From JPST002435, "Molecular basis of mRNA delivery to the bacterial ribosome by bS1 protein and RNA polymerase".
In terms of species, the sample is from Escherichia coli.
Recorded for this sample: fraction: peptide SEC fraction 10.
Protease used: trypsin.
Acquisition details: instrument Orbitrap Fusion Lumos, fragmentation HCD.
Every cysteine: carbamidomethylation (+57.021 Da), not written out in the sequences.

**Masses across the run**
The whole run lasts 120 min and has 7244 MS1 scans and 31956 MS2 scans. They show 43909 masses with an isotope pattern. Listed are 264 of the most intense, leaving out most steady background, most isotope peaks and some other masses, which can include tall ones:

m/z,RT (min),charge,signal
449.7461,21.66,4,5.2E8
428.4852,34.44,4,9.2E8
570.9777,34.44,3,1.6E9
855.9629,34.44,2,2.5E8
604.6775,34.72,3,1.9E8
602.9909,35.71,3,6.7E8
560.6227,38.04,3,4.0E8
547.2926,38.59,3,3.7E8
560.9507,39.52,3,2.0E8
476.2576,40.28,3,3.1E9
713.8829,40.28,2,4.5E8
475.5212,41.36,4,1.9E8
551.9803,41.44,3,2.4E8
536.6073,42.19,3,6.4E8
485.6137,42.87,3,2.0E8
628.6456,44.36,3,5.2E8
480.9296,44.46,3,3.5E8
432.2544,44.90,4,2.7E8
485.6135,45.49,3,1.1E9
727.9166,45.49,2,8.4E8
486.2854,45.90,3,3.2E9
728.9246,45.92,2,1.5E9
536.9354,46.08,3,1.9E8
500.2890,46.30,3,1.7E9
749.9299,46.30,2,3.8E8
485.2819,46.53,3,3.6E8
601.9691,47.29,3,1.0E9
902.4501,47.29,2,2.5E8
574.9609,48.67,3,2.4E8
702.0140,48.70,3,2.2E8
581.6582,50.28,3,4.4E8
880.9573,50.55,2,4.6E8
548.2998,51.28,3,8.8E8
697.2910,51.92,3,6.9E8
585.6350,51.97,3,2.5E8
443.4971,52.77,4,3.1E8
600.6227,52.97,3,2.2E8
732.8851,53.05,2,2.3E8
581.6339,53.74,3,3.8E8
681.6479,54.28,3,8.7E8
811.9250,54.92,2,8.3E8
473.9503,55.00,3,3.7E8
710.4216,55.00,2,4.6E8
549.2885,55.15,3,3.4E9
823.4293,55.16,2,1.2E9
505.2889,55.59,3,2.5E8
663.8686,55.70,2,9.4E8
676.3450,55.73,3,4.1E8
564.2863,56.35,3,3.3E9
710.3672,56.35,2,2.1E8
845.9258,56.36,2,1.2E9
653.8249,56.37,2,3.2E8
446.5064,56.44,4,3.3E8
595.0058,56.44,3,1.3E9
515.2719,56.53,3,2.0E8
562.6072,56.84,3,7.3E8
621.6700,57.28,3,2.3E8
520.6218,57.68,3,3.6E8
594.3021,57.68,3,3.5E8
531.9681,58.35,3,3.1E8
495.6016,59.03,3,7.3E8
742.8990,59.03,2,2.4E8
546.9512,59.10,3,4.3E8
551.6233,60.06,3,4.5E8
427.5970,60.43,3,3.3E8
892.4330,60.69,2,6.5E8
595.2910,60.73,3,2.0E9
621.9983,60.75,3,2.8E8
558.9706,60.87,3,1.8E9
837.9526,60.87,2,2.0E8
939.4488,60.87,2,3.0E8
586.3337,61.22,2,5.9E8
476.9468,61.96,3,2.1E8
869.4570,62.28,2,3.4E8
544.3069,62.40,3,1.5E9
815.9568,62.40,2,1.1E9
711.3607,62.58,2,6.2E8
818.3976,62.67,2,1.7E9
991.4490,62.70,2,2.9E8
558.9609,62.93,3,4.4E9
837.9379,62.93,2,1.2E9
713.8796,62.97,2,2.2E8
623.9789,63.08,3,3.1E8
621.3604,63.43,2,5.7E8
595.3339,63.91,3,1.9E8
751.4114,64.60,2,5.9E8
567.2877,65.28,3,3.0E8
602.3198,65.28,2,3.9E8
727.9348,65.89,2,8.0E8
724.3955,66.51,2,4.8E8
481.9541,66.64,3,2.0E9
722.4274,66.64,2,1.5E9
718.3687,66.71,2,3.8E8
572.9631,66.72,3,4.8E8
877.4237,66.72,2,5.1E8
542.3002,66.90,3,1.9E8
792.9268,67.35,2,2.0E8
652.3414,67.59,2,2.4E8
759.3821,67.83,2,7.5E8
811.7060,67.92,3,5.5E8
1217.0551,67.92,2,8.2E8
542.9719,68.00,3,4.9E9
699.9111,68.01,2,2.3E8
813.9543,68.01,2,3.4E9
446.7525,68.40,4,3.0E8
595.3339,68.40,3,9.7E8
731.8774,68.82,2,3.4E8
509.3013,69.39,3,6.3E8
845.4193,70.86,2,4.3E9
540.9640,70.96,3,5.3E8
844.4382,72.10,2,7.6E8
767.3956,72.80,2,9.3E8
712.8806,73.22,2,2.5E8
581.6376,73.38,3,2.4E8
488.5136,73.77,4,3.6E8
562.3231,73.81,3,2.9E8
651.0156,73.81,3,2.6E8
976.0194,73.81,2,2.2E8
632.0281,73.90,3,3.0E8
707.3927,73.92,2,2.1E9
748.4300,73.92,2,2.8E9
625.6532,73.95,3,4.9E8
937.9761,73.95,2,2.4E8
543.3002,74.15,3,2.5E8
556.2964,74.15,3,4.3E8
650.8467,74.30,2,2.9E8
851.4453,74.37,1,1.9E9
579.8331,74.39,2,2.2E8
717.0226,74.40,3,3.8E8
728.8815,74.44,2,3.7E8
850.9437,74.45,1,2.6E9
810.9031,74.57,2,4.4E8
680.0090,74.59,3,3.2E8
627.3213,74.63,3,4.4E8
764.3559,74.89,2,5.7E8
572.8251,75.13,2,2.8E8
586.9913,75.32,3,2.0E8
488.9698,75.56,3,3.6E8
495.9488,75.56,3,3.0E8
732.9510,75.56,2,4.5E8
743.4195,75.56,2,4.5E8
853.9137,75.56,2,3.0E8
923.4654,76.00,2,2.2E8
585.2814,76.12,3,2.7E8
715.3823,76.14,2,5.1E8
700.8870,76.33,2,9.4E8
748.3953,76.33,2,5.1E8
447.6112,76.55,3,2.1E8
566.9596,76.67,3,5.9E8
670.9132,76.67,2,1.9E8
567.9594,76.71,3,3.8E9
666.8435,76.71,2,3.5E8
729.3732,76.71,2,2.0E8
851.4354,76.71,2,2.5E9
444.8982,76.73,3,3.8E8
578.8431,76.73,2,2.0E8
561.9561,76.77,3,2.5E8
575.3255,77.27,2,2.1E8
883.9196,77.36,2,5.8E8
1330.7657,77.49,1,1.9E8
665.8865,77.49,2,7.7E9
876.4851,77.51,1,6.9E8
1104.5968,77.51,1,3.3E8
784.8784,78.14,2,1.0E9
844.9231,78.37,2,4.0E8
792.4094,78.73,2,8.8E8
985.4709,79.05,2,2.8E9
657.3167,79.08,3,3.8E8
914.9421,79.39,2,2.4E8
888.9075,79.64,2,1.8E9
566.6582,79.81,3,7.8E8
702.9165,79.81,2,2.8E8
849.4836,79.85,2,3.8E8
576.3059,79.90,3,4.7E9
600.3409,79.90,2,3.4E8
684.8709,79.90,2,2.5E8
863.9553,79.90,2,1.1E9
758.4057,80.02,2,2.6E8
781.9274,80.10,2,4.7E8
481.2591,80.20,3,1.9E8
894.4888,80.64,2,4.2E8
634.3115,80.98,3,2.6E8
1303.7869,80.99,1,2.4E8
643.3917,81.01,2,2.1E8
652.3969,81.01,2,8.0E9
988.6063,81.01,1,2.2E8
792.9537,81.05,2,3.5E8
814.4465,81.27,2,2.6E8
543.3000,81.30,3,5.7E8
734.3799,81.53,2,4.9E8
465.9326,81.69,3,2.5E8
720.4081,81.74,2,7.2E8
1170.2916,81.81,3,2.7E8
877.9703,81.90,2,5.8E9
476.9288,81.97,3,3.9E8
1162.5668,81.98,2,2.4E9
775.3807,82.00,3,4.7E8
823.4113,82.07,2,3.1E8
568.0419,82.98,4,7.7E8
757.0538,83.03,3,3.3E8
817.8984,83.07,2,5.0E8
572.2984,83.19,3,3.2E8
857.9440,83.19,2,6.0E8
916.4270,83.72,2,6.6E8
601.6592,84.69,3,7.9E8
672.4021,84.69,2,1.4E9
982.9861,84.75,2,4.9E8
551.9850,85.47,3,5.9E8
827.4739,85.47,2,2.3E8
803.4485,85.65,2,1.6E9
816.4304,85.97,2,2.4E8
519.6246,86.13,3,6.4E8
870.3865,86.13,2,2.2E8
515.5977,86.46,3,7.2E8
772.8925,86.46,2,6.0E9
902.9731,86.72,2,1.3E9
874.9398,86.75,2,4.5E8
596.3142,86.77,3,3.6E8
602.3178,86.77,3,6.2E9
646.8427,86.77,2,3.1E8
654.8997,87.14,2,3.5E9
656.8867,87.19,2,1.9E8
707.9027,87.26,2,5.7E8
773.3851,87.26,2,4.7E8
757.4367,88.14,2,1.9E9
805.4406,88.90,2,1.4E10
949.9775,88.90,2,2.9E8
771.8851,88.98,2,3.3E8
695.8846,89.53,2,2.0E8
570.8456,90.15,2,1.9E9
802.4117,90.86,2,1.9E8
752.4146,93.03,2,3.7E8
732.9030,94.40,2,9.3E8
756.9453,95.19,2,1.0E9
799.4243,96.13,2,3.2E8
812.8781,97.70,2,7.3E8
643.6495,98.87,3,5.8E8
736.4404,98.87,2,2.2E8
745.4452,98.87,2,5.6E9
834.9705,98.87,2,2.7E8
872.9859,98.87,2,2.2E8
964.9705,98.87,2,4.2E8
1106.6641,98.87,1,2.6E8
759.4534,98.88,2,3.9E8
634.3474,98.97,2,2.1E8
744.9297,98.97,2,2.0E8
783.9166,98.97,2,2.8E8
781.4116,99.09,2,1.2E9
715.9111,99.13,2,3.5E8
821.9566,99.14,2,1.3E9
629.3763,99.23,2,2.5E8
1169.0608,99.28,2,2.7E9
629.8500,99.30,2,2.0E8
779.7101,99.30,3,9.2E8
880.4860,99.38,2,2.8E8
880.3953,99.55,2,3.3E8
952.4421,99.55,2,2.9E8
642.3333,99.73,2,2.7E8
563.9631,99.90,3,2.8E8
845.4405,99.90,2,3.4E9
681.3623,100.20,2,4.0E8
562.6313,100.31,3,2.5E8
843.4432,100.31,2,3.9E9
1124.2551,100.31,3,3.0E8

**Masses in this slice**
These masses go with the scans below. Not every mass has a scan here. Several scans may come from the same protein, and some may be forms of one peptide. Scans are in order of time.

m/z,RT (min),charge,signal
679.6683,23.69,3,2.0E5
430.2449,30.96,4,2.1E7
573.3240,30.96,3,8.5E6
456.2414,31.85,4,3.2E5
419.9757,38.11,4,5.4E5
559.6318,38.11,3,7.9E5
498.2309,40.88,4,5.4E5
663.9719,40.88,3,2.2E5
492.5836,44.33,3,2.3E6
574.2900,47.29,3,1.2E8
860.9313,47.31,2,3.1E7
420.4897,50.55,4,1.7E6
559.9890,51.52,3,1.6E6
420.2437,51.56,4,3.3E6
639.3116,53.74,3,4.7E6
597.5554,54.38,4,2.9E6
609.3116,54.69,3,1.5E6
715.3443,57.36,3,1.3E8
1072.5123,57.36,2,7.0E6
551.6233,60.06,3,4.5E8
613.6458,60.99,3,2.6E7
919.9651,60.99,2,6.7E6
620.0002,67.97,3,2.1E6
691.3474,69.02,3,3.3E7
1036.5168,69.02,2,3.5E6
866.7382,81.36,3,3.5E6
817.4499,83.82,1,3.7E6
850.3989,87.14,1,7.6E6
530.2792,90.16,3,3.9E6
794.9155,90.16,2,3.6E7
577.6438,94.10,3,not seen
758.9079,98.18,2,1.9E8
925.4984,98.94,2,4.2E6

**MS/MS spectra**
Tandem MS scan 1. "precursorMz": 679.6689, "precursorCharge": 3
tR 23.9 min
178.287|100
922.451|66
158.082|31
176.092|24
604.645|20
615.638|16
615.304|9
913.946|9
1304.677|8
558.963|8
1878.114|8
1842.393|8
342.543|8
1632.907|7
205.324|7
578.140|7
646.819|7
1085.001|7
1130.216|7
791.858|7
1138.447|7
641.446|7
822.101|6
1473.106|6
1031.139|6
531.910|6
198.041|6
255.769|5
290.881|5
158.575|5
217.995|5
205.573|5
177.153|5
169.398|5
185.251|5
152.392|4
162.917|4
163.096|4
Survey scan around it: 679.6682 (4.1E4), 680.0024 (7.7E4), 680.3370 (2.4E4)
Putative IDs: unknown

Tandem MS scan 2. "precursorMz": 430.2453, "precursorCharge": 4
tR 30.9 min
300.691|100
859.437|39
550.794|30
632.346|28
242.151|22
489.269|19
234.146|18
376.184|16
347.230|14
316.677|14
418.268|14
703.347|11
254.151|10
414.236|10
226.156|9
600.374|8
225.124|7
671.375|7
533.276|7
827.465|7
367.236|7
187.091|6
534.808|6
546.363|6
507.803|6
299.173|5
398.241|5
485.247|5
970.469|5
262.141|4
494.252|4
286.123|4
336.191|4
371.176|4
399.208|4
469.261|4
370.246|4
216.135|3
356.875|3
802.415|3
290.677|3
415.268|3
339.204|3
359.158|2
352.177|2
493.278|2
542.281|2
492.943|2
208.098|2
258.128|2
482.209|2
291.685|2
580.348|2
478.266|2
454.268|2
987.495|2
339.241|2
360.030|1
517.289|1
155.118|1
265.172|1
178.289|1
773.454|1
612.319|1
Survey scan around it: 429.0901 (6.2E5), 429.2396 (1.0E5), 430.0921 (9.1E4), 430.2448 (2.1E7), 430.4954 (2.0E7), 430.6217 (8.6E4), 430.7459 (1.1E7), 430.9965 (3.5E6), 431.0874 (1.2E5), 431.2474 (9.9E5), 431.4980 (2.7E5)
Putative IDs: unidentified

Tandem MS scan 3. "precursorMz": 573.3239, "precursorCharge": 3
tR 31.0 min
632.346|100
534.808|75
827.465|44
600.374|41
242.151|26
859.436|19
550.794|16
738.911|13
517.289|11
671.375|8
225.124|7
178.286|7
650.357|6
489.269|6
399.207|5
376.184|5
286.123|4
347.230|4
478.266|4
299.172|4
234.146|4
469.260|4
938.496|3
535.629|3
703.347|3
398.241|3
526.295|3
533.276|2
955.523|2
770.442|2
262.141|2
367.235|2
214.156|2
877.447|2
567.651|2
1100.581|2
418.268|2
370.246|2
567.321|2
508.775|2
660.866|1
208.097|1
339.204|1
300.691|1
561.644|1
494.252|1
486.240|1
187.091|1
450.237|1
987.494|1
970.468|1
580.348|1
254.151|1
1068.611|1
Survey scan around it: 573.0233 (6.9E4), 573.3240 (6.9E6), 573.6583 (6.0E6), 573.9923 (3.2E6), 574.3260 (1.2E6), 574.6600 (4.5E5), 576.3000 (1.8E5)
Putative IDs:
* VLNAM[Oxidation]GTGVQLLSKE[Methyl]K | 0.30
* VLNAM[Oxidation]GTGVQLLSK[Methyl]EK | 0.05
Too few site-determining ions to place the modification firmly.
From: Anaerobic glycerol-3-phosphate dehydrogenase subunit C (glpC, P0A997), if the peptide is right
Peak labels for the leading candidate: 300.691 (y5-H2O^2); 370.246 (a4); 398.241 (b4); 418.268 (y3); 567.321 (precursor-H2O^3); 567.651 (precursor-NH3^3); 600.374 (y5-H2O); 660.866 (y12^2); 703.347 (b7); 859.436 (b9); 970.468 (b10-NH3); 987.494 (b10); 1100.581 (b11)

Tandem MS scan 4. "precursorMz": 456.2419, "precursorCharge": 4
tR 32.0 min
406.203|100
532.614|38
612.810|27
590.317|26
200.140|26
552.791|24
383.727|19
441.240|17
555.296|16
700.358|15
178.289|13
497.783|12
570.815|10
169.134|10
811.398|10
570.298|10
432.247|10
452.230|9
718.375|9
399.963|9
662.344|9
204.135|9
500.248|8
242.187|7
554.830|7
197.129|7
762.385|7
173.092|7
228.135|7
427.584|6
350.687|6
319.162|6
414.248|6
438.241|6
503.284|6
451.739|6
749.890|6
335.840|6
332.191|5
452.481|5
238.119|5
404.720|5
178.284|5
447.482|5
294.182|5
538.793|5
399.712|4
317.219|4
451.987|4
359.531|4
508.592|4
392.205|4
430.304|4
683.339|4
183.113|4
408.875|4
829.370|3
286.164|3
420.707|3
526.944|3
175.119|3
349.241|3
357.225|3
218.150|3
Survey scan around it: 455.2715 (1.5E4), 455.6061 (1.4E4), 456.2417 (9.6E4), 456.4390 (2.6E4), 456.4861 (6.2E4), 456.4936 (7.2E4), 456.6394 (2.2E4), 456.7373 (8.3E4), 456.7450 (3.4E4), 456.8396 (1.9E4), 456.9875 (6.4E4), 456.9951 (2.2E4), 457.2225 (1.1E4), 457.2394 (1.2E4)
Putative IDs:
* RFNHGAQPPVQSALDGK | 0.99
From: Esterase FrsA (frsA, P04335)
Peak labels: 204.135 (y2); 286.164 (b2-H2O); 294.182 (int PPV); 319.162 (y3); 335.840 (b9^3); 350.687 (y7-H2O^2); 406.203 (b7^2); 432.247 (y4); 451.739 (precursor-H2O^4); 451.987 (precursor-NH3^4); 503.284 (y5); 552.791 (b10^2); 590.317 (y6); 683.339 (b6); 700.358 (y7-H2O); 718.375 (y7); 811.398 (b7)

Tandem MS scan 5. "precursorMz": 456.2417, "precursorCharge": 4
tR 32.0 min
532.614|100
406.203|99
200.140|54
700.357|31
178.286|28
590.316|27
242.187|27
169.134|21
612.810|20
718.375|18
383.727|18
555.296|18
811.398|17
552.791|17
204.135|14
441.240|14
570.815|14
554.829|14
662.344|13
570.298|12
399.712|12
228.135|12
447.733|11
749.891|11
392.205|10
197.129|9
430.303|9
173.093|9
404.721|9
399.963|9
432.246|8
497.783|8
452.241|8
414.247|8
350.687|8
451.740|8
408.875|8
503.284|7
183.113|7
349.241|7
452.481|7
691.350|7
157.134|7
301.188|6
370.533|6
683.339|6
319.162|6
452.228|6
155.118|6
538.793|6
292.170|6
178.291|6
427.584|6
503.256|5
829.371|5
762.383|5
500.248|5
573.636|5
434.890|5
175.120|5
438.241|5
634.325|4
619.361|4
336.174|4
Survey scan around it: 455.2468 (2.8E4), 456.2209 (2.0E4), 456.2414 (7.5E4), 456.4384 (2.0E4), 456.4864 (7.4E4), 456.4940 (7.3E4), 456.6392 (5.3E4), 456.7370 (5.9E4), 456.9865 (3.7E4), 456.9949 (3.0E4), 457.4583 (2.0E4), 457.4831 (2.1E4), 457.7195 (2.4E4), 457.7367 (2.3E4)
The same precursor as scan 4 and at about the same time. The peaks in common include scan 4's b7^2, b10^2, y2, y3, y4, y5, y6 and y7.
Putative IDs:
* RFNHGAQPPVQSALDGK | 0.99
From: Esterase FrsA (frsA, P04335)
Peak labels: 204.135 (y2); 319.162 (y3); 350.687 (y7-H2O^2); 406.203 (b7^2); 432.246 (y4); 451.740 (precursor-H2O^4); 503.256 (b9^2); 503.284 (y5); 552.791 (b10^2); 590.316 (y6); 683.339 (b6); 718.375 (y7); 811.398 (b7)

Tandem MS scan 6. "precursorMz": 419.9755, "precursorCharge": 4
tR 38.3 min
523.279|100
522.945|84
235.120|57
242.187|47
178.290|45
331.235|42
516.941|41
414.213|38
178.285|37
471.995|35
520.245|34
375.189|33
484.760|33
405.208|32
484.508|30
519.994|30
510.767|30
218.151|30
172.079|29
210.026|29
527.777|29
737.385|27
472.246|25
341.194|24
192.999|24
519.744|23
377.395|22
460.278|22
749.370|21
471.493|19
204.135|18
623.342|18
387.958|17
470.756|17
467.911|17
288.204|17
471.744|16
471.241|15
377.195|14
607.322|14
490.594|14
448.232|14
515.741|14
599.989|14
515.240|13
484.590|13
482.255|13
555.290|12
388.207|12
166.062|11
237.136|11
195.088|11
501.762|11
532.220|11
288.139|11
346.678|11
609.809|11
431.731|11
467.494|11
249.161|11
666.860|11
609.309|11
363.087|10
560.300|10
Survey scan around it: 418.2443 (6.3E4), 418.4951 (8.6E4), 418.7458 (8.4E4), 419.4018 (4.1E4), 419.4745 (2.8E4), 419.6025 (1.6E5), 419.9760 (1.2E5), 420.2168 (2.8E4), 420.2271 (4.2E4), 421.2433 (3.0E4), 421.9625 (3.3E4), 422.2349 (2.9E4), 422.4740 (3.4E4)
Putative IDs:
* KHQFAQSLNYEIAK | 0.99
From: Phosphate acetyltransferase (pta, P0A9M8)
Peak labels: 218.151 (y2); 331.235 (y3); 377.195 (b3-NH3); 405.208 (b7-H2O^2); 414.213 (b7^2); 460.278 (y4); 470.756 (b8^2); 520.245 (int LNYE); 523.279 (b4-H2O); 527.777 (b9^2); 609.309 (b10^2); 609.809 (b10^2 M+1); 623.342 (y5); 737.385 (y6)

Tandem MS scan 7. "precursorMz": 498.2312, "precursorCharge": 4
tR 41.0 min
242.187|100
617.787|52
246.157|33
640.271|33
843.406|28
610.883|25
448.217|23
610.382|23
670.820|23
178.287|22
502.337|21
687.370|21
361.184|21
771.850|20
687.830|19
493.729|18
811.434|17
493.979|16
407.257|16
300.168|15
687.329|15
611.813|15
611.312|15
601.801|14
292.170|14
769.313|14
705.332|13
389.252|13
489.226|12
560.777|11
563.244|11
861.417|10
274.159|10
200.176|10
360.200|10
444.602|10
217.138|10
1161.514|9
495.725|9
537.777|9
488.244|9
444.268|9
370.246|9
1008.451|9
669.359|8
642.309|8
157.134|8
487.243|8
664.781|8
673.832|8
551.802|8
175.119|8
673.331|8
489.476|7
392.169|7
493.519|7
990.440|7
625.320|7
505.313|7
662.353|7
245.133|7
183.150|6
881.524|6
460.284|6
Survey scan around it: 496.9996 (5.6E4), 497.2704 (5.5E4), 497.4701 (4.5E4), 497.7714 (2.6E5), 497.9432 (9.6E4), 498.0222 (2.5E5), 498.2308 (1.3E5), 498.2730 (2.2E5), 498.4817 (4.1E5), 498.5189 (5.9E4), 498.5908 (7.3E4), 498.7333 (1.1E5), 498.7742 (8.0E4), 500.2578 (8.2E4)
Putative IDs:
* KGLAEYSSHFYGSDSDAR | 0.99
From: Ribosomal RNA large subunit methyltransferase K/L (rlmL, Q8XDB2)
Peak labels: 175.119 (y1); 246.157 (y2); 361.184 (y3); 370.246 (b4); 448.217 (y4); 487.243 (b9^2); 493.729 (precursor-H2O^4); 493.979 (precursor-NH3^4); 560.777 (b10^2); 563.244 (y5); 642.309 (b11^2); 662.353 (b6); 664.781 (y12^2); 670.820 (b12^2); 705.332 (b13-H2O^2); 771.850 (b14^2)

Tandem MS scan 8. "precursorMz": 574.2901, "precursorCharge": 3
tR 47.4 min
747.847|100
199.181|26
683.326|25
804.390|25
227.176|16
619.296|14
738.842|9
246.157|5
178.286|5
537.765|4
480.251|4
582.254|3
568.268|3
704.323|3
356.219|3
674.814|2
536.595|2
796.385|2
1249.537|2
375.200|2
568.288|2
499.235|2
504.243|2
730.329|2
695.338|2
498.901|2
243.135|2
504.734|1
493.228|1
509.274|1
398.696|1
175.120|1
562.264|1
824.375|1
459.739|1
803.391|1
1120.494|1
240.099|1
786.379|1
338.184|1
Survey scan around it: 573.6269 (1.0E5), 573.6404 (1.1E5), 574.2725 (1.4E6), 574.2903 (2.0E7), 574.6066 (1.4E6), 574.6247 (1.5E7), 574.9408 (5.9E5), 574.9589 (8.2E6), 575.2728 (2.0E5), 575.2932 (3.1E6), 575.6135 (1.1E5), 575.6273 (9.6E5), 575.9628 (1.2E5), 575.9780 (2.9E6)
Putative IDs:
* LLEQYDRVEAEEAR | 0.99
From: RNA polymerase sigma factor RpoD (rpoD, P00579)
Peak labels: 175.120 (y1); 199.181 (a2); 227.176 (b2); 243.135 (int LE); 246.157 (y2); 356.219 (b3); 375.200 (y3); 459.739 (b7^2); 480.251 (y8^2); 498.901 (y12^3); 499.235 (y12^3 M+1); 504.243 (y4); 509.274 (b8^2); 536.595 (y13^3); 537.765 (y9^2); 568.288 (precursor-H2O^3); 619.296 (y10^2); 674.814 (y11-NH3^2); 683.326 (y11^2); 704.323 (y6); 738.842 (y12-H2O^2); 747.847 (y12^2); 803.391 (y7); 804.390 (y13^2)

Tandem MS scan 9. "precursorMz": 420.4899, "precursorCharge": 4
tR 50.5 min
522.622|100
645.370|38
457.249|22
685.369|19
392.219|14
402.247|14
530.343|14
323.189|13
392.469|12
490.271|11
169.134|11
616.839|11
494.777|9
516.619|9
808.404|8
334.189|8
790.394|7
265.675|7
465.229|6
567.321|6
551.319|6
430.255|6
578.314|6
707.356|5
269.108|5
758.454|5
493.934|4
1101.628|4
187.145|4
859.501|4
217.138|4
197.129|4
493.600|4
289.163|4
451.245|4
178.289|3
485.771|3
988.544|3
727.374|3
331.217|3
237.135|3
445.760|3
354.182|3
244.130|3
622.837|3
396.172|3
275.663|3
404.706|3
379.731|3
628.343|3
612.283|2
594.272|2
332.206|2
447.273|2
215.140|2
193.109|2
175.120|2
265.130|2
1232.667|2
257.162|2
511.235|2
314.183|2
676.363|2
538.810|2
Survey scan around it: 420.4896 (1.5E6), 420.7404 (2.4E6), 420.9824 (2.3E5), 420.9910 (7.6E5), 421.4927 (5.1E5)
Putative IDs:
* IPVHMIETIN[Deamidated]KLNR | 0.99
From: RNA polymerase sigma factor RpoD (rpoD, P00579)
Peak labels: 169.134 (int PV-CO); 175.120 (y1); 187.145 (int TI-CO); 197.129 (int PV); 215.140 (int TI); 237.135 (int VH); 244.130 (int N[Deamidated]K); 257.162 (y4-NH3^2); 265.675 (y4^2); 269.108 (int HM); 289.163 (y2); 323.189 (y5^2); 334.189 (int PVH); 379.731 (y6^2); 392.219 (y13^4); 392.469 (y13^4 M+1); 402.247 (y3); 430.255 (y7^2); 447.273 (b4); 457.249 (y11^3); 465.229 (int PVHM); 485.771 (y8-H2O^2); 490.271 (y12^3); 494.777 (y8^2); 511.235 (int HMIE); 522.622 (y13^3); 530.343 (y4); 551.319 (y9^2); 578.314 (b5); 616.839 (y10^2); 628.343 (y5-NH3); 645.370 (y5); 676.363 (y11-H2O^2); 685.369 (y11^2); 707.356 (int PVHMIE); 758.454 (y6); 859.501 (y7); 988.544 (y8); 1101.628 (y9); 1232.667 (y10)

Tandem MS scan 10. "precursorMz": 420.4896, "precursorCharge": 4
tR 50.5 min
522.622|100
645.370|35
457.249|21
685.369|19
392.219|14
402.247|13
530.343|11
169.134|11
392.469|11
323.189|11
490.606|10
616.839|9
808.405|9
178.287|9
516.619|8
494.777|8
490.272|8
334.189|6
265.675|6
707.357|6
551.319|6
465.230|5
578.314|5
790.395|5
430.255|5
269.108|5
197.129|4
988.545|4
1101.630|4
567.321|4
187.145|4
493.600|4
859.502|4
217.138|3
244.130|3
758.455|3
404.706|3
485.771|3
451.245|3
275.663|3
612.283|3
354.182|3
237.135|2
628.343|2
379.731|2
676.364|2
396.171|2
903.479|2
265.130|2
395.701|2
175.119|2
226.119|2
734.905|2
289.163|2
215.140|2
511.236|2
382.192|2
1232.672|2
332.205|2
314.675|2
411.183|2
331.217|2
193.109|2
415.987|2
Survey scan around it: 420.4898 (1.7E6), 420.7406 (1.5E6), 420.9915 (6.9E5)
The same precursor as scan 9 and at about the same time. Recurring here: that scan's y9^2, y10, y10^2, y11^2, y11^3, y12^3, y13^3 and y13^4.
Putative IDs:
* IPVHMIETIN[Deamidated]KLNR | 0.99
From: RNA polymerase sigma factor RpoD (rpoD, P00579)
Peak labels: 169.134 (int PV-CO); 175.119 (y1); 187.145 (int TI-CO); 197.129 (int PV); 215.140 (int TI); 237.135 (int VH); 244.130 (int N[Deamidated]K); 265.675 (y4^2); 269.108 (int HM); 289.163 (y2); 314.675 (y5-NH3^2); 323.189 (y5^2); 334.189 (int PVH); 379.731 (y6^2); 382.192 (int HMI); 392.219 (y13^4); 392.469 (y13^4 M+1); 402.247 (y3); 415.987 (precursor-H2O^4); 430.255 (y7^2); 457.249 (y11^3); 465.230 (int PVHM); 485.771 (y8-H2O^2); 490.272 (y12^3); 490.606 (y12^3 M+1); 494.777 (y8^2); 511.236 (int HMIE); 522.622 (y13^3); 530.343 (y4); 551.319 (y9^2); 578.314 (b5); 616.839 (y10^2); 628.343 (y5-NH3); 645.370 (y5); 676.364 (y11-H2O^2); 685.369 (y11^2); 707.357 (int PVHMIE); 734.905 (y12^2); 758.455 (y6); 859.502 (y7); 903.479 (b8-H2O); 988.545 (y8); 1101.630 (y9); 1232.672 (y10)

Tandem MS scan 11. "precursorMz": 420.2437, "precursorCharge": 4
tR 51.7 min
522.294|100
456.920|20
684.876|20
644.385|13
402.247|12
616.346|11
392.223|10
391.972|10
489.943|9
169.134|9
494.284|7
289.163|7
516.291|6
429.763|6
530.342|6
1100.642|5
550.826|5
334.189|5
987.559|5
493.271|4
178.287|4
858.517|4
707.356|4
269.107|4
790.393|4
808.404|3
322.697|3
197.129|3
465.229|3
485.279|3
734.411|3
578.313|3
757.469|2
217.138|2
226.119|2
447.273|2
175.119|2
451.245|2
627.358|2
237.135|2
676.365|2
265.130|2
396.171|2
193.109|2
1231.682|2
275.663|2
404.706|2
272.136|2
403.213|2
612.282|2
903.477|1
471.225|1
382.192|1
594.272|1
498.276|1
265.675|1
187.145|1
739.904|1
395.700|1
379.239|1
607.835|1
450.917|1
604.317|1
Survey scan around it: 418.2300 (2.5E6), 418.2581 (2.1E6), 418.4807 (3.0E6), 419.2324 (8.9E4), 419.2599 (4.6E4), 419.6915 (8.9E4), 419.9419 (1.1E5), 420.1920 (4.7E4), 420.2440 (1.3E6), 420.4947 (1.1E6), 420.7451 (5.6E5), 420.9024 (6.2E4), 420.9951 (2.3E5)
Compared with scan 10, this peptide measures about 0.98 Da lighter. Shared peaks include that scan's b5, y1, y2, y3, y4 and y4^2. Moved by the same mass, divided by the ion's charge: scan 10's y5 to 644.385, y5^2 to 322.697, y6 to 757.469, y6^2 to 379.239, y7 to 858.517.
Putative IDs:
* IPVHMIETINKLNR | 0.99
From: RNA polymerase sigma factor RpoD (rpoD, P00579)
Peak labels: 169.134 (int PV-CO); 175.119 (y1); 197.129 (int PV); 237.135 (int VH); 265.675 (y4^2); 269.107 (int HM); 272.136 (y2-NH3); 289.163 (y2); 322.697 (y5^2); 334.189 (int PVH); 379.239 (y6^2); 382.192 (int HMI); 391.972 (y13^4); 392.223 (y13^4 M+1); 402.247 (y3); 429.763 (y7^2); 447.273 (b4); 456.920 (y11^3); 465.229 (int PVHM); 485.279 (y8-H2O^2); 489.943 (y12^3); 494.284 (y8^2); 522.294 (y13^3); 530.342 (y4); 550.826 (y9^2); 578.313 (b5); 607.835 (y10-NH3^2); 616.346 (y10^2); 627.358 (y5-NH3); 644.385 (y5); 676.365 (y11-NH3^2); 684.876 (y11^2); 707.356 (int PVHMIE); 734.411 (y12^2); 757.469 (y6); 858.517 (y7); 903.477 (b8-H2O); 987.559 (y8); 1100.642 (y9); 1231.682 (y10)

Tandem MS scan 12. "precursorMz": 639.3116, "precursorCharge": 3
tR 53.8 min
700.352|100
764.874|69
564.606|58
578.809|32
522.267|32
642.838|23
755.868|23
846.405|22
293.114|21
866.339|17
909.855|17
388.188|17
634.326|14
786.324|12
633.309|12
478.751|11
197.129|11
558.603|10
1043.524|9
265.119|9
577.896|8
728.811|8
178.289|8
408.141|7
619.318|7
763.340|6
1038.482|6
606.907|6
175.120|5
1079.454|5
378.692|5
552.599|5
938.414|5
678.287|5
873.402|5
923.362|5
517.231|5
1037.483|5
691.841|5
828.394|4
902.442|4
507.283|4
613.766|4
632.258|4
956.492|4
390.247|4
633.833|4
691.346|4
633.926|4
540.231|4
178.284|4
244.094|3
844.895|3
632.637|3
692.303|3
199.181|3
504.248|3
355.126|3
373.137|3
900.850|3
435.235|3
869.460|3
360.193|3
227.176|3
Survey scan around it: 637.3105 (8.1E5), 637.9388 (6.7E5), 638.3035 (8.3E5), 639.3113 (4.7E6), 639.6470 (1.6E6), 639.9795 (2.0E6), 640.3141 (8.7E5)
Putative IDs:
* [Gln->pyro-Glu]-QIYEDQLSSLHNDSKR | 0.99
From: Sulfate adenylyltransferase subunit 1 (cysN, Q8X7X7)
Peak labels: 175.120 (y1); 197.129 (a2); 244.094 (int DQ); 265.119 (int YE-CO); 293.114 (int YE); 355.126 (int EDQ-H2O); 360.193 (a3); 373.137 (int EDQ); 378.692 (y6^2); 388.188 (b3); 390.247 (y3); 408.141 (int YED); 435.235 (y7^2); 478.751 (y8^2); 517.231 (b4); 522.267 (y9^2); 564.606 (y14^3); 578.809 (y10^2); 619.318 (y5); 632.258 (b5); 633.309 (precursor-H2O^3); 633.833 (y11-H2O^2); 634.326 (y11-NH3^2); 642.838 (y11^2); 691.346 (y12-H2O^2); 691.841 (y12-NH3^2); 700.352 (y12^2); 755.868 (y13-H2O^2); 764.874 (y13^2); 846.405 (y14^2); 869.460 (y7); 873.402 (b7); 956.492 (y8); 1043.524 (y9)

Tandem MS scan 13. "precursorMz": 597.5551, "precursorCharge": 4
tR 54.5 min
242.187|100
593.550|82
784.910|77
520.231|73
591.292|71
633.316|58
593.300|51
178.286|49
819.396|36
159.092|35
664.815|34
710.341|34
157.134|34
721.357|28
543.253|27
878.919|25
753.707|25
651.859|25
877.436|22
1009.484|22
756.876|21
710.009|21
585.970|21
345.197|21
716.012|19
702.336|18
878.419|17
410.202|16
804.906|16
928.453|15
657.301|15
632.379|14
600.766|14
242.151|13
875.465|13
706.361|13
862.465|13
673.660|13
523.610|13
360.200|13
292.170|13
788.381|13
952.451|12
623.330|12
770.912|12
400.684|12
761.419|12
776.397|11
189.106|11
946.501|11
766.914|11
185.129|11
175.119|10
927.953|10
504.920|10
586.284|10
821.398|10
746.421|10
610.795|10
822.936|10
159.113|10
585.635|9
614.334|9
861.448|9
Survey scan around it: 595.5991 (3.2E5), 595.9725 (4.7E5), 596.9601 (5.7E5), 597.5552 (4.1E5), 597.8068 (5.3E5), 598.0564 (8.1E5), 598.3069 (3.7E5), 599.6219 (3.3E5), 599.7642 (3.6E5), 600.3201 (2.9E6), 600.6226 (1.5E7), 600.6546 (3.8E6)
Putative IDs:
* KLQYVNEALKDEHWICGQR | 0.99
From: Glutathione S-transferase GstA (gstA, P0A9D3)
Peak labels: 157.134 (int AL-CO); 159.092 (imm. W); 175.119 (y1); 185.129 (int AL); 242.151 (int LQ); 242.187 (b2); 360.200 (y3); 410.202 (y6^2); 504.920 (y12^3); 520.231 (y4); 523.610 (b13^3); 543.253 (y8^2); 585.635 (b14^3); 593.300 (precursor-NH3^4); 593.550 (precursor-NH3^4 M+1); 600.766 (y9^2); 623.330 (b15^3); 632.379 (b5); 633.316 (y5); 651.859 (b11^2); 664.815 (y10^2); 716.012 (y17^3); 721.357 (y11^2); 746.421 (b6); 753.707 (y18^3); 756.876 (y12^2); 776.397 (b13-NH3^2); 784.910 (b13^2); 819.396 (y6); 821.398 (y13^2); 875.465 (b7); 878.419 (y14^2); 878.919 (y14^2 M+1); 927.953 (y15^2); 928.453 (y15^2 M+1); 946.501 (b8); 1009.484 (y16^2)

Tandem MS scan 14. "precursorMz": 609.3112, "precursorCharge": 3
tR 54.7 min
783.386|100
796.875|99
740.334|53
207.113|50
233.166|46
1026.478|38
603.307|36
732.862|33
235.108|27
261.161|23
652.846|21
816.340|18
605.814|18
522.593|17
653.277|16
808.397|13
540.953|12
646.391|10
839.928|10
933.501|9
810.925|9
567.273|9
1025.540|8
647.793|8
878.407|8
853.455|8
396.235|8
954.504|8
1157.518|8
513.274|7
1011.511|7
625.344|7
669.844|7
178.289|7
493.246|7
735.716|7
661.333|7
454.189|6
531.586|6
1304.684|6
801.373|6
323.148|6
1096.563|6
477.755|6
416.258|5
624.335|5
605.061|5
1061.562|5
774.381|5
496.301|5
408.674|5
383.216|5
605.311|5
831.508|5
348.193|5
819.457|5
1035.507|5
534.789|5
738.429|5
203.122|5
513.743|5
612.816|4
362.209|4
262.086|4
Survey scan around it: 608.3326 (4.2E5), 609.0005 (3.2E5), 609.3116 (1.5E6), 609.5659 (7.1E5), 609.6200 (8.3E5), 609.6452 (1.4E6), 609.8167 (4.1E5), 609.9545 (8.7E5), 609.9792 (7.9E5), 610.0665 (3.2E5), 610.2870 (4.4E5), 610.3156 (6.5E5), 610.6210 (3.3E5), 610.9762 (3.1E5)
Putative IDs:
* FLTCGSVDDGKSTLIGR | 0.99
From: Sulfate adenylyltransferase subunit 1 (cysN, Q8X7X7)
Peak labels: 233.166 (a2); 261.161 (b2); 362.209 (b3); 416.258 (y8^2); 522.593 (y15^3); 603.307 (precursor-H2O^3); 624.335 (y12^2); 646.391 (y6); 652.846 (y13^2); 732.862 (y14^2); 774.381 (y15-H2O^2); 783.386 (y15^2); 831.508 (y8); 839.928 (y16^2); 1061.562 (y10); 1304.684 (y13)
Further peaks fit a co-eluting peptide: AYIGQHMPLYCSAMGK, 3+, precursor 609.62. Ions: 235.108 (b2); 348.193 (b3); 493.246 (y5); 653.277 (y6); 801.373 (b7); 816.340 (y7); 1011.511 (b9); 1026.478 (y9); 1157.518 (y10)

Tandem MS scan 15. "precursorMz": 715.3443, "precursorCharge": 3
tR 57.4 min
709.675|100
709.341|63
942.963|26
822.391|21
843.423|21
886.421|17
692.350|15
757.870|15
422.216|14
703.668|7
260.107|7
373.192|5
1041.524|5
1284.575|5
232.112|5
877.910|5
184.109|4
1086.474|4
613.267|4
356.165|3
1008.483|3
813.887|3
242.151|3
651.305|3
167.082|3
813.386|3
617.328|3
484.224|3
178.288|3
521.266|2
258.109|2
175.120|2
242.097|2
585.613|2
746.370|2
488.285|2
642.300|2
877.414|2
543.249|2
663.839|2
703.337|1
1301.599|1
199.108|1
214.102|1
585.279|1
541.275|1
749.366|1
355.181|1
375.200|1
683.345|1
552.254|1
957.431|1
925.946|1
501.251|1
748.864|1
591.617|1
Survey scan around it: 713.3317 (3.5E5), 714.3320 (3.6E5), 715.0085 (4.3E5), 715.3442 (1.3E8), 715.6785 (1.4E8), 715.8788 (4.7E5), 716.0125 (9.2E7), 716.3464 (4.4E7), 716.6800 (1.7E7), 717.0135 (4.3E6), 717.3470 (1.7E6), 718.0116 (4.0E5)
Putative IDs:
* QMLQEMGREPTPEELAER | 0.99
From: RNA polymerase sigma factor RpoD (rpoD, P00579)
Peak labels: 175.120 (y1); 199.108 (int PT); 232.112 (a2); 242.097 (b2-H2O); 242.151 (int LQ); 258.109 (int QE); 260.107 (b2); 355.181 (b3-H2O); 356.165 (b3-NH3); 373.192 (b3); 375.200 (y3); 422.216 (y7^2); 484.224 (b4-NH3); 488.285 (y4); 501.251 (b4); 521.266 (y9^2); 543.249 (b9-H2O^2); 552.254 (b9^2); 613.267 (b5-NH3); 617.328 (y5); 642.300 (b11-H2O^2); 651.305 (b11^2); 663.839 (y11^2); 683.345 (y12-H2O^2); 692.350 (y12^2); 709.341 (precursor-H2O^3); 709.675 (precursor-NH3^3); 746.370 (y6); 748.864 (y13-H2O^2); 749.366 (y13-H2O^2 M+1); 757.870 (y13^2); 813.386 (y14-H2O^2); 813.887 (y14-H2O^2 M+1); 822.391 (y14^2); 843.423 (y7); 877.414 (y15-H2O^2); 877.910 (y15-NH3^2); 886.421 (y15^2); 942.963 (y16^2); 957.431 (b8-NH3); 1008.483 (y17^2); 1041.524 (y9); 1086.474 (b9-NH3); 1284.575 (b11-NH3); 1301.599 (b11)

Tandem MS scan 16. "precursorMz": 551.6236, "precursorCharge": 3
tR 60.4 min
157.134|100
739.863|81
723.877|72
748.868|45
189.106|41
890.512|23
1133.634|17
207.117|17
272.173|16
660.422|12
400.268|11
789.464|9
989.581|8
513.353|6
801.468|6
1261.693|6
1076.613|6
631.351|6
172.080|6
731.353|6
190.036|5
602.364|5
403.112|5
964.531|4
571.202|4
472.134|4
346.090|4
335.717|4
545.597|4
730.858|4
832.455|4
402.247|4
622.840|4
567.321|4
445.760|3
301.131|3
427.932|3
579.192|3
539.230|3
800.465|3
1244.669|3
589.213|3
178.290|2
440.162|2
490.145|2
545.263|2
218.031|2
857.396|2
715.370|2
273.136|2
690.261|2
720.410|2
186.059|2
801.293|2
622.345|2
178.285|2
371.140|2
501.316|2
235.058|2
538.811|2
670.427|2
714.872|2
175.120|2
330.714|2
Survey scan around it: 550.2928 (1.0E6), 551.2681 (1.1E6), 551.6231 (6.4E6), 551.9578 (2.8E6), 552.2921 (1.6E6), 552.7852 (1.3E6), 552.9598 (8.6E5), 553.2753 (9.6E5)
Putative IDs:
* M[Oxidation]TQANLSETLFKPR at M+1 | 0.45
From: Esterase FrsA (frsA, P04335), if the peptide is right
Peak labels: 175.120 (y1); 272.173 (y2); 330.714 (y5^2); 400.268 (y3); 445.760 (y7^2); 660.422 (y5); 730.858 (b13-NH3^2); 731.353 (b13-NH3^2 M+1); 890.512 (y7)

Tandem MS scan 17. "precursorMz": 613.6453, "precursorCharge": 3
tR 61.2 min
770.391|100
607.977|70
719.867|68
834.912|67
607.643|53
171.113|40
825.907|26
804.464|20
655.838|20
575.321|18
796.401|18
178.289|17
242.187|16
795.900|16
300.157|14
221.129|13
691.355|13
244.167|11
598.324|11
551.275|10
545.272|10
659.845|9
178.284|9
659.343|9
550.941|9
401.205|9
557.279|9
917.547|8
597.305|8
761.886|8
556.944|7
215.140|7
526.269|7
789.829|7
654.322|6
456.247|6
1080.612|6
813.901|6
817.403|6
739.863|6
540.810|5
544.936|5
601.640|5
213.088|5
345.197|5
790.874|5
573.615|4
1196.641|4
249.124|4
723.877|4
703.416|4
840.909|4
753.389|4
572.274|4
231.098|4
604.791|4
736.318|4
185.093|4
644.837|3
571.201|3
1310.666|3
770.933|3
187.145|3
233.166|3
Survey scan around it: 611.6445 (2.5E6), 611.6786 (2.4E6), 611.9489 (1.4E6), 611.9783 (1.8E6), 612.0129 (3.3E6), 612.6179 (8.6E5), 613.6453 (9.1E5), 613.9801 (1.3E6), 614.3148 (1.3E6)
Putative IDs:
* GLETGADDYITKPFSPK | 0.99
From: Phosphate regulon transcriptional regulatory protein PhoB (phoB, P0AFJ6)
Peak labels: 171.113 (b2); 185.093 (int SP); 187.145 (int IT-CO); 213.088 (int ET-H2O); 215.140 (int IT); 231.098 (int ET); 244.167 (y2); 300.157 (b3); 401.205 (b4); 540.810 (y9^2); 556.944 (y15^3); 557.279 (y15^3 M+1); 575.321 (y5); 598.324 (y10^2); 607.643 (precursor-H2O^3); 607.977 (precursor-NH3^3); 655.838 (y11^2); 691.355 (y12^2); 703.416 (y6); 719.867 (y13^2); 770.391 (y14^2); 804.464 (y7); 825.907 (y15-H2O^2); 834.912 (y15^2); 917.547 (y8); 1080.612 (y9); 1310.666 (y11)

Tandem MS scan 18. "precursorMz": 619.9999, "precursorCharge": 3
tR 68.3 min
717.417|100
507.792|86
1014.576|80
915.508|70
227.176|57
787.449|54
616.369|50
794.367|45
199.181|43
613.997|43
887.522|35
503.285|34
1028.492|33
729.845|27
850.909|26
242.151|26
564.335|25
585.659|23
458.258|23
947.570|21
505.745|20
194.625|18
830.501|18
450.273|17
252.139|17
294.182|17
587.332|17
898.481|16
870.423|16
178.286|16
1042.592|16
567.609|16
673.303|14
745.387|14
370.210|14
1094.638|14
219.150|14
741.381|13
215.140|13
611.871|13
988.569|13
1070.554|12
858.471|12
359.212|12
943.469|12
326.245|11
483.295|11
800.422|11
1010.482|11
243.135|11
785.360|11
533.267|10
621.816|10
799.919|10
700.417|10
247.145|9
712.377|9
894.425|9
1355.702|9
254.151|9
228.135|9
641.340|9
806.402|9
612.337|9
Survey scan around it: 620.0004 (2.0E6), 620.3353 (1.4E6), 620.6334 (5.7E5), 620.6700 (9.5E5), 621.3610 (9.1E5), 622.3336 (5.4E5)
Putative IDs:
* LQQIEEETGLTIEQVK | 0.99
From: RNA polymerase sigma factor RpoD (rpoD, P00579)
Peak labels: 242.151 (b2); 359.212 (y6^2); 370.210 (b3); 483.295 (b4); 503.285 (y4); 612.337 (b5); 613.997 (precursor-H2O^3); 616.369 (y5); 717.417 (y6); 741.381 (b6); 799.919 (y14-H2O^2); 800.422 (y14-H2O^2 M+1); 830.501 (y7); 870.423 (b7); 887.522 (y8); 988.569 (y9); 1010.482 (b9-H2O); 1028.492 (b9); 1355.702 (b12)

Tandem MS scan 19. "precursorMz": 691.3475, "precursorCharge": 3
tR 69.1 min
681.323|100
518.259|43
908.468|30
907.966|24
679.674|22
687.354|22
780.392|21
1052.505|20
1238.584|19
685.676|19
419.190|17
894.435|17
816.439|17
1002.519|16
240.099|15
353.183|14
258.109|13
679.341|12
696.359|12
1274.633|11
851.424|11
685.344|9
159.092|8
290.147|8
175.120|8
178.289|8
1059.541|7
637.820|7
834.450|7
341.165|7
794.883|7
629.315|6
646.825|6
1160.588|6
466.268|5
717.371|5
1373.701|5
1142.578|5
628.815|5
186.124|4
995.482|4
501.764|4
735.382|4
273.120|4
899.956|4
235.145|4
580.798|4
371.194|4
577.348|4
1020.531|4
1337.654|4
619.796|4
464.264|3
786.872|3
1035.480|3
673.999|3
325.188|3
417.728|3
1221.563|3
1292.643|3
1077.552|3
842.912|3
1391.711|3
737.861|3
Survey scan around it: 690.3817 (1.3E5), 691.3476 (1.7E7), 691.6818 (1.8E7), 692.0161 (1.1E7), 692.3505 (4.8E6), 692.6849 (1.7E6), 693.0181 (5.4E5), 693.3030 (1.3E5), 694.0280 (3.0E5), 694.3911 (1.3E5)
Putative IDs:
* EQLLNHVWGTNVYVEDR | 0.99
From: Phosphate regulon transcriptional regulatory protein PhoB (phoB, P0AFJ6)
Peak labels: 159.092 (imm. W); 175.120 (y1); 240.099 (b2-H2O); 258.109 (b2); 273.120 (y2-NH3); 290.147 (y2); 341.165 (y5^2); 353.183 (b3-H2O); 371.194 (b3); 417.728 (b7^2); 419.190 (y3); 464.264 (int LNHV); 466.268 (b4-H2O); 501.764 (b8-H2O^2); 518.259 (y4); 580.798 (b10-H2O^2); 619.796 (y10^2); 637.820 (b11-H2O^2); 646.825 (b11^2); 681.323 (y5); 685.344 (precursor-H2O^3); 685.676 (precursor-NH3^3); 687.354 (b12-H2O^2); 696.359 (b12^2); 717.371 (b6-H2O); 735.382 (b6); 737.861 (y12^2); 780.392 (y6); 794.883 (y13^2); 816.439 (b7-H2O); 834.450 (b7); 842.912 (y14-NH3^2); 851.424 (y14^2); 894.435 (y7); 907.966 (y15^2); 908.468 (y15^2 M+1); 995.482 (y8); 1002.519 (b8-H2O); 1020.531 (b8); 1035.480 (y9-NH3); 1052.505 (y9); 1059.541 (b9-H2O); 1077.552 (b9); 1160.588 (b10-H2O); 1221.563 (y10-NH3); 1238.584 (y10); 1274.633 (b11-H2O); 1292.643 (b11); 1337.654 (y11); 1373.701 (b12-H2O); 1391.711 (b12)

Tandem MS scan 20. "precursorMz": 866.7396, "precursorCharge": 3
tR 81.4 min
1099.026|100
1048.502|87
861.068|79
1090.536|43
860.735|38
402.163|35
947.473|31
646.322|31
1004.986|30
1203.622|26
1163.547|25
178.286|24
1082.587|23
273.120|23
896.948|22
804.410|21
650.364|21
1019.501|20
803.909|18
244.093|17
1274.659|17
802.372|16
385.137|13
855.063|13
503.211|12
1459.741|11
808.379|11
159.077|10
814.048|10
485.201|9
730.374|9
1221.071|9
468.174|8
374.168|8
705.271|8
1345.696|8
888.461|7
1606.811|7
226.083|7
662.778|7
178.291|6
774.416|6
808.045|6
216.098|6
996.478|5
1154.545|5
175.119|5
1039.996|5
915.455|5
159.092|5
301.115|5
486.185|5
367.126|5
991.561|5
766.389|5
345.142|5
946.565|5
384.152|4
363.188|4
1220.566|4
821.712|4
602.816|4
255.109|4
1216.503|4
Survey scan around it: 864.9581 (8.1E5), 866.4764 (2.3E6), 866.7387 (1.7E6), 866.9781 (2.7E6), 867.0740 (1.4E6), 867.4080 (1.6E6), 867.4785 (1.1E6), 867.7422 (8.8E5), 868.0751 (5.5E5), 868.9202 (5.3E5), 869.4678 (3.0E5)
Putative IDs:
* TGNETSDTWFNAAIAMNKPWSEK | 0.99
From: RNA polymerase sigma factor RpoD (rpoD, P00579)
Peak labels: 159.077 (b2); 159.092 (imm. W); 216.098 (int NE-CO); 226.083 (int NE-H2O); 244.093 (int NE); 255.109 (b3-H2O); 273.120 (b3); 301.115 (int GNE); 345.142 (int NET); 363.188 (y3); 374.168 (a4); 384.152 (b4-H2O); 385.137 (b4-NH3); 402.163 (b4); 485.201 (b5-H2O); 486.185 (b5-NH3); 503.211 (b5); 646.322 (y5); 705.271 (b7); 730.374 (y13^2); 774.416 (y6); 803.909 (y14^2); 804.410 (y14^2 M+1); 814.048 (y21^3); 860.735 (precursor-H2O^3); 861.068 (precursor-NH3^3); 888.461 (y7); 896.948 (y15^2); 947.473 (y16^2); 996.478 (y17-NH3^2); 1004.986 (y17^2); 1019.501 (y8); 1039.996 (y18-NH3^2); 1048.502 (y18^2); 1090.536 (y9); 1099.026 (y19^2); 1154.545 (y20-H2O^2); 1163.547 (y20^2); 1203.622 (y10); 1220.566 (y21^2); 1221.071 (y21^2 M+1); 1274.659 (y11); 1345.696 (y12); 1459.741 (y13); 1606.811 (y14)

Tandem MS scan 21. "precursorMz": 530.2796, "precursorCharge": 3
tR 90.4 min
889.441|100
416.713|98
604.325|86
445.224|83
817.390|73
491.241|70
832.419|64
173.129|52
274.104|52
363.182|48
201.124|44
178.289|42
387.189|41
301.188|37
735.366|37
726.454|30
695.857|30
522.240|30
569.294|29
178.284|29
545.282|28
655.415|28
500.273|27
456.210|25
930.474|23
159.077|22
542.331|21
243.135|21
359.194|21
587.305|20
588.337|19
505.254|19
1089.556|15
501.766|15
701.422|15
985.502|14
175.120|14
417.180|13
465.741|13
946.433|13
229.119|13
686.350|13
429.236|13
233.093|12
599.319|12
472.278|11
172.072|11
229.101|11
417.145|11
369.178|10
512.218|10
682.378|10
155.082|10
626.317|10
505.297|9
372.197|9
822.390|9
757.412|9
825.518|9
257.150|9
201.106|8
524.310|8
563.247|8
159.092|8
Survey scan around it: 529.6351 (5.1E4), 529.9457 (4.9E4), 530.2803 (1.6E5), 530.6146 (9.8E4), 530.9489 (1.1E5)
Putative IDs:
* SADLISIGPMLQGMR | 0.99
From: Phosphate acetyltransferase (pta, P0A9M8)
Peak labels: 155.082 (int GP); 159.077 (b2); 173.129 (int IS-CO); 175.120 (y1); 201.106 (int PM-CO); 201.124 (int IS); 229.101 (int PM); 229.119 (int DL); 274.104 (b3); 359.194 (a4); 363.182 (y3); 369.178 (b4-H2O); 387.189 (b4); 416.713 (y7^2); 429.236 (int DLIS); 445.224 (y8^2); 472.278 (a5); 491.241 (y4); 500.273 (b5); 501.766 (y9^2); 545.282 (y10^2); 569.294 (b6-H2O); 587.305 (b6); 604.325 (y5); 682.378 (b7-H2O); 735.366 (y6); 757.412 (b8); 832.419 (y7); 889.441 (y8); 985.502 (b10); 1089.556 (y10)

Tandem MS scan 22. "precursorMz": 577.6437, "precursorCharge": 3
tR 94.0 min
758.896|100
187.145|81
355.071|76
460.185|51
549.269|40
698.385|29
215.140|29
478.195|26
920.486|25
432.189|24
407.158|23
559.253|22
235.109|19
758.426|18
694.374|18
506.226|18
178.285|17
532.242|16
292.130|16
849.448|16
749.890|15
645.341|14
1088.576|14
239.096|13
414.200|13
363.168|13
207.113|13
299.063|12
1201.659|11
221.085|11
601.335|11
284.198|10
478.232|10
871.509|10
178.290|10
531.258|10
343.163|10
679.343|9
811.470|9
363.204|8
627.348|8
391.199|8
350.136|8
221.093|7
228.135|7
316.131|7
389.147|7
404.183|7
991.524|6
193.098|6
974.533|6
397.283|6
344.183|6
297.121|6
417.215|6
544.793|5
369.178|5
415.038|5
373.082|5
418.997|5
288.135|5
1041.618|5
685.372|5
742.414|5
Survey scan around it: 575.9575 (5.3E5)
Putative IDs:
* TIEWLNYIATELHK | 0.99
From: Glutathione S-transferase GstA (gstA, P0A9D3)
Peak labels: 187.145 (a2); 215.140 (b2); 344.183 (b3); 391.199 (int LNY); 544.793 (y9^2); 601.335 (y10^2); 627.348 (y5); 685.372 (y11-H2O^2); 694.374 (y11^2); 698.385 (y6); 749.890 (y12-H2O^2); 758.896 (y12^2); 811.470 (y7); 974.533 (y8); 1088.576 (y9); 1201.659 (y10)

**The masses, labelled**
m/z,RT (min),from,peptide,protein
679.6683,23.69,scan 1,unknown,-
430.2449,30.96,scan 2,unknown,-
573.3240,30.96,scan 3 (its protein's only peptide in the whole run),VLNAM[Oxidation]GTGVQLLSKE[Methyl]K (only a guess),"glpC, if the peptide is right (rests on one peptide)"
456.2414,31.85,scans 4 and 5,RFNHGAQPPVQSALDGK,frsA
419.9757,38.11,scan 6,KHQFAQSLNYEIAK,pta
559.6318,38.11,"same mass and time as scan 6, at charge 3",KHQFAQSLNYEIAK,pta
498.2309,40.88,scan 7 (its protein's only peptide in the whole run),KGLAEYSSHFYGSDSDAR,rlmL (rests on one peptide)
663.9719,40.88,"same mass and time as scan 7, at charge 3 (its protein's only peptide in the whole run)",KGLAEYSSHFYGSDSDAR,rlmL (rests on one peptide)
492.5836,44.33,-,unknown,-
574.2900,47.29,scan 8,LLEQYDRVEAEEAR,rpoD
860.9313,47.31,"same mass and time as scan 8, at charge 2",LLEQYDRVEAEEAR,rpoD
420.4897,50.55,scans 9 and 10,IPVHMIETIN[Deamidated]KLNR,rpoD
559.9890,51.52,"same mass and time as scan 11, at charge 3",IPVHMIETINKLNR,rpoD
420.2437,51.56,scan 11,IPVHMIETINKLNR,rpoD
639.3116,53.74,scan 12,[Gln->pyro-Glu]-QIYEDQLSSLHNDSKR,cysN
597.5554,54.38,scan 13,KLQYVNEALKDEHWICGQR,gstA
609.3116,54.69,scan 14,FLTCGSVDDGKSTLIGR,cysN
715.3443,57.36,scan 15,QMLQEMGREPTPEELAER,rpoD
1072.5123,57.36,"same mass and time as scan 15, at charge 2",QMLQEMGREPTPEELAER,rpoD
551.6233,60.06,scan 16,M[Oxidation]TQANLSETLFKPR at M+1 (only a guess),"frsA, if the peptide is right"
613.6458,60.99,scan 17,GLETGADDYITKPFSPK,phoB
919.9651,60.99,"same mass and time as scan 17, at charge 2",GLETGADDYITKPFSPK,phoB
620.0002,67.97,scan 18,LQQIEEETGLTIEQVK,rpoD
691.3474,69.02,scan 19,EQLLNHVWGTNVYVEDR,phoB
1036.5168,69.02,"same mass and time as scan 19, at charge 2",EQLLNHVWGTNVYVEDR,phoB
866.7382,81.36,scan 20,TGNETSDTWFNAAIAMNKPWSEK,rpoD
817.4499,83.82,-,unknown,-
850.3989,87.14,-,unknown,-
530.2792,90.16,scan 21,SADLISIGPMLQGMR,pta
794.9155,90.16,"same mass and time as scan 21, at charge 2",SADLISIGPMLQGMR,pta
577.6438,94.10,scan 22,TIEWLNYIATELHK,gstA
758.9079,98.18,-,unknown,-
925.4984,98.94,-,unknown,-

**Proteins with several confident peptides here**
- Scans 6 and 21: 2 peptides of Phosphate acetyltransferase (pta, P0A9M8). These scans cover residues 115-128 and 670-684 of its 714 residues.
- Scans 8, 9, 10, 11, 15, 18 and 20: 5 peptides of RNA polymerase sigma factor RpoD (rpoD, P00579). These scans cover residues 144-157, 307-329, 344-359, 452-465 and 469-486 of its 613 residues.
- Scans 12 and 14: 2 peptides of Sulfate adenylyltransferase subunit 1 (cysN, Q8X7X7). These scans cover residues 30-46 and 53-68 of its 475 residues.
- Scans 13 and 22: 2 peptides of Glutathione S-transferase GstA (gstA, P0A9D3). These scans cover residues 94-107 and 132-150 of its 201 residues.
- Scans 17 and 19: 2 peptides of Phosphate regulon transcriptional regulatory protein PhoB (phoB, P0AFJ6). These scans cover residues 94-110 and 177-193 of its 229 residues.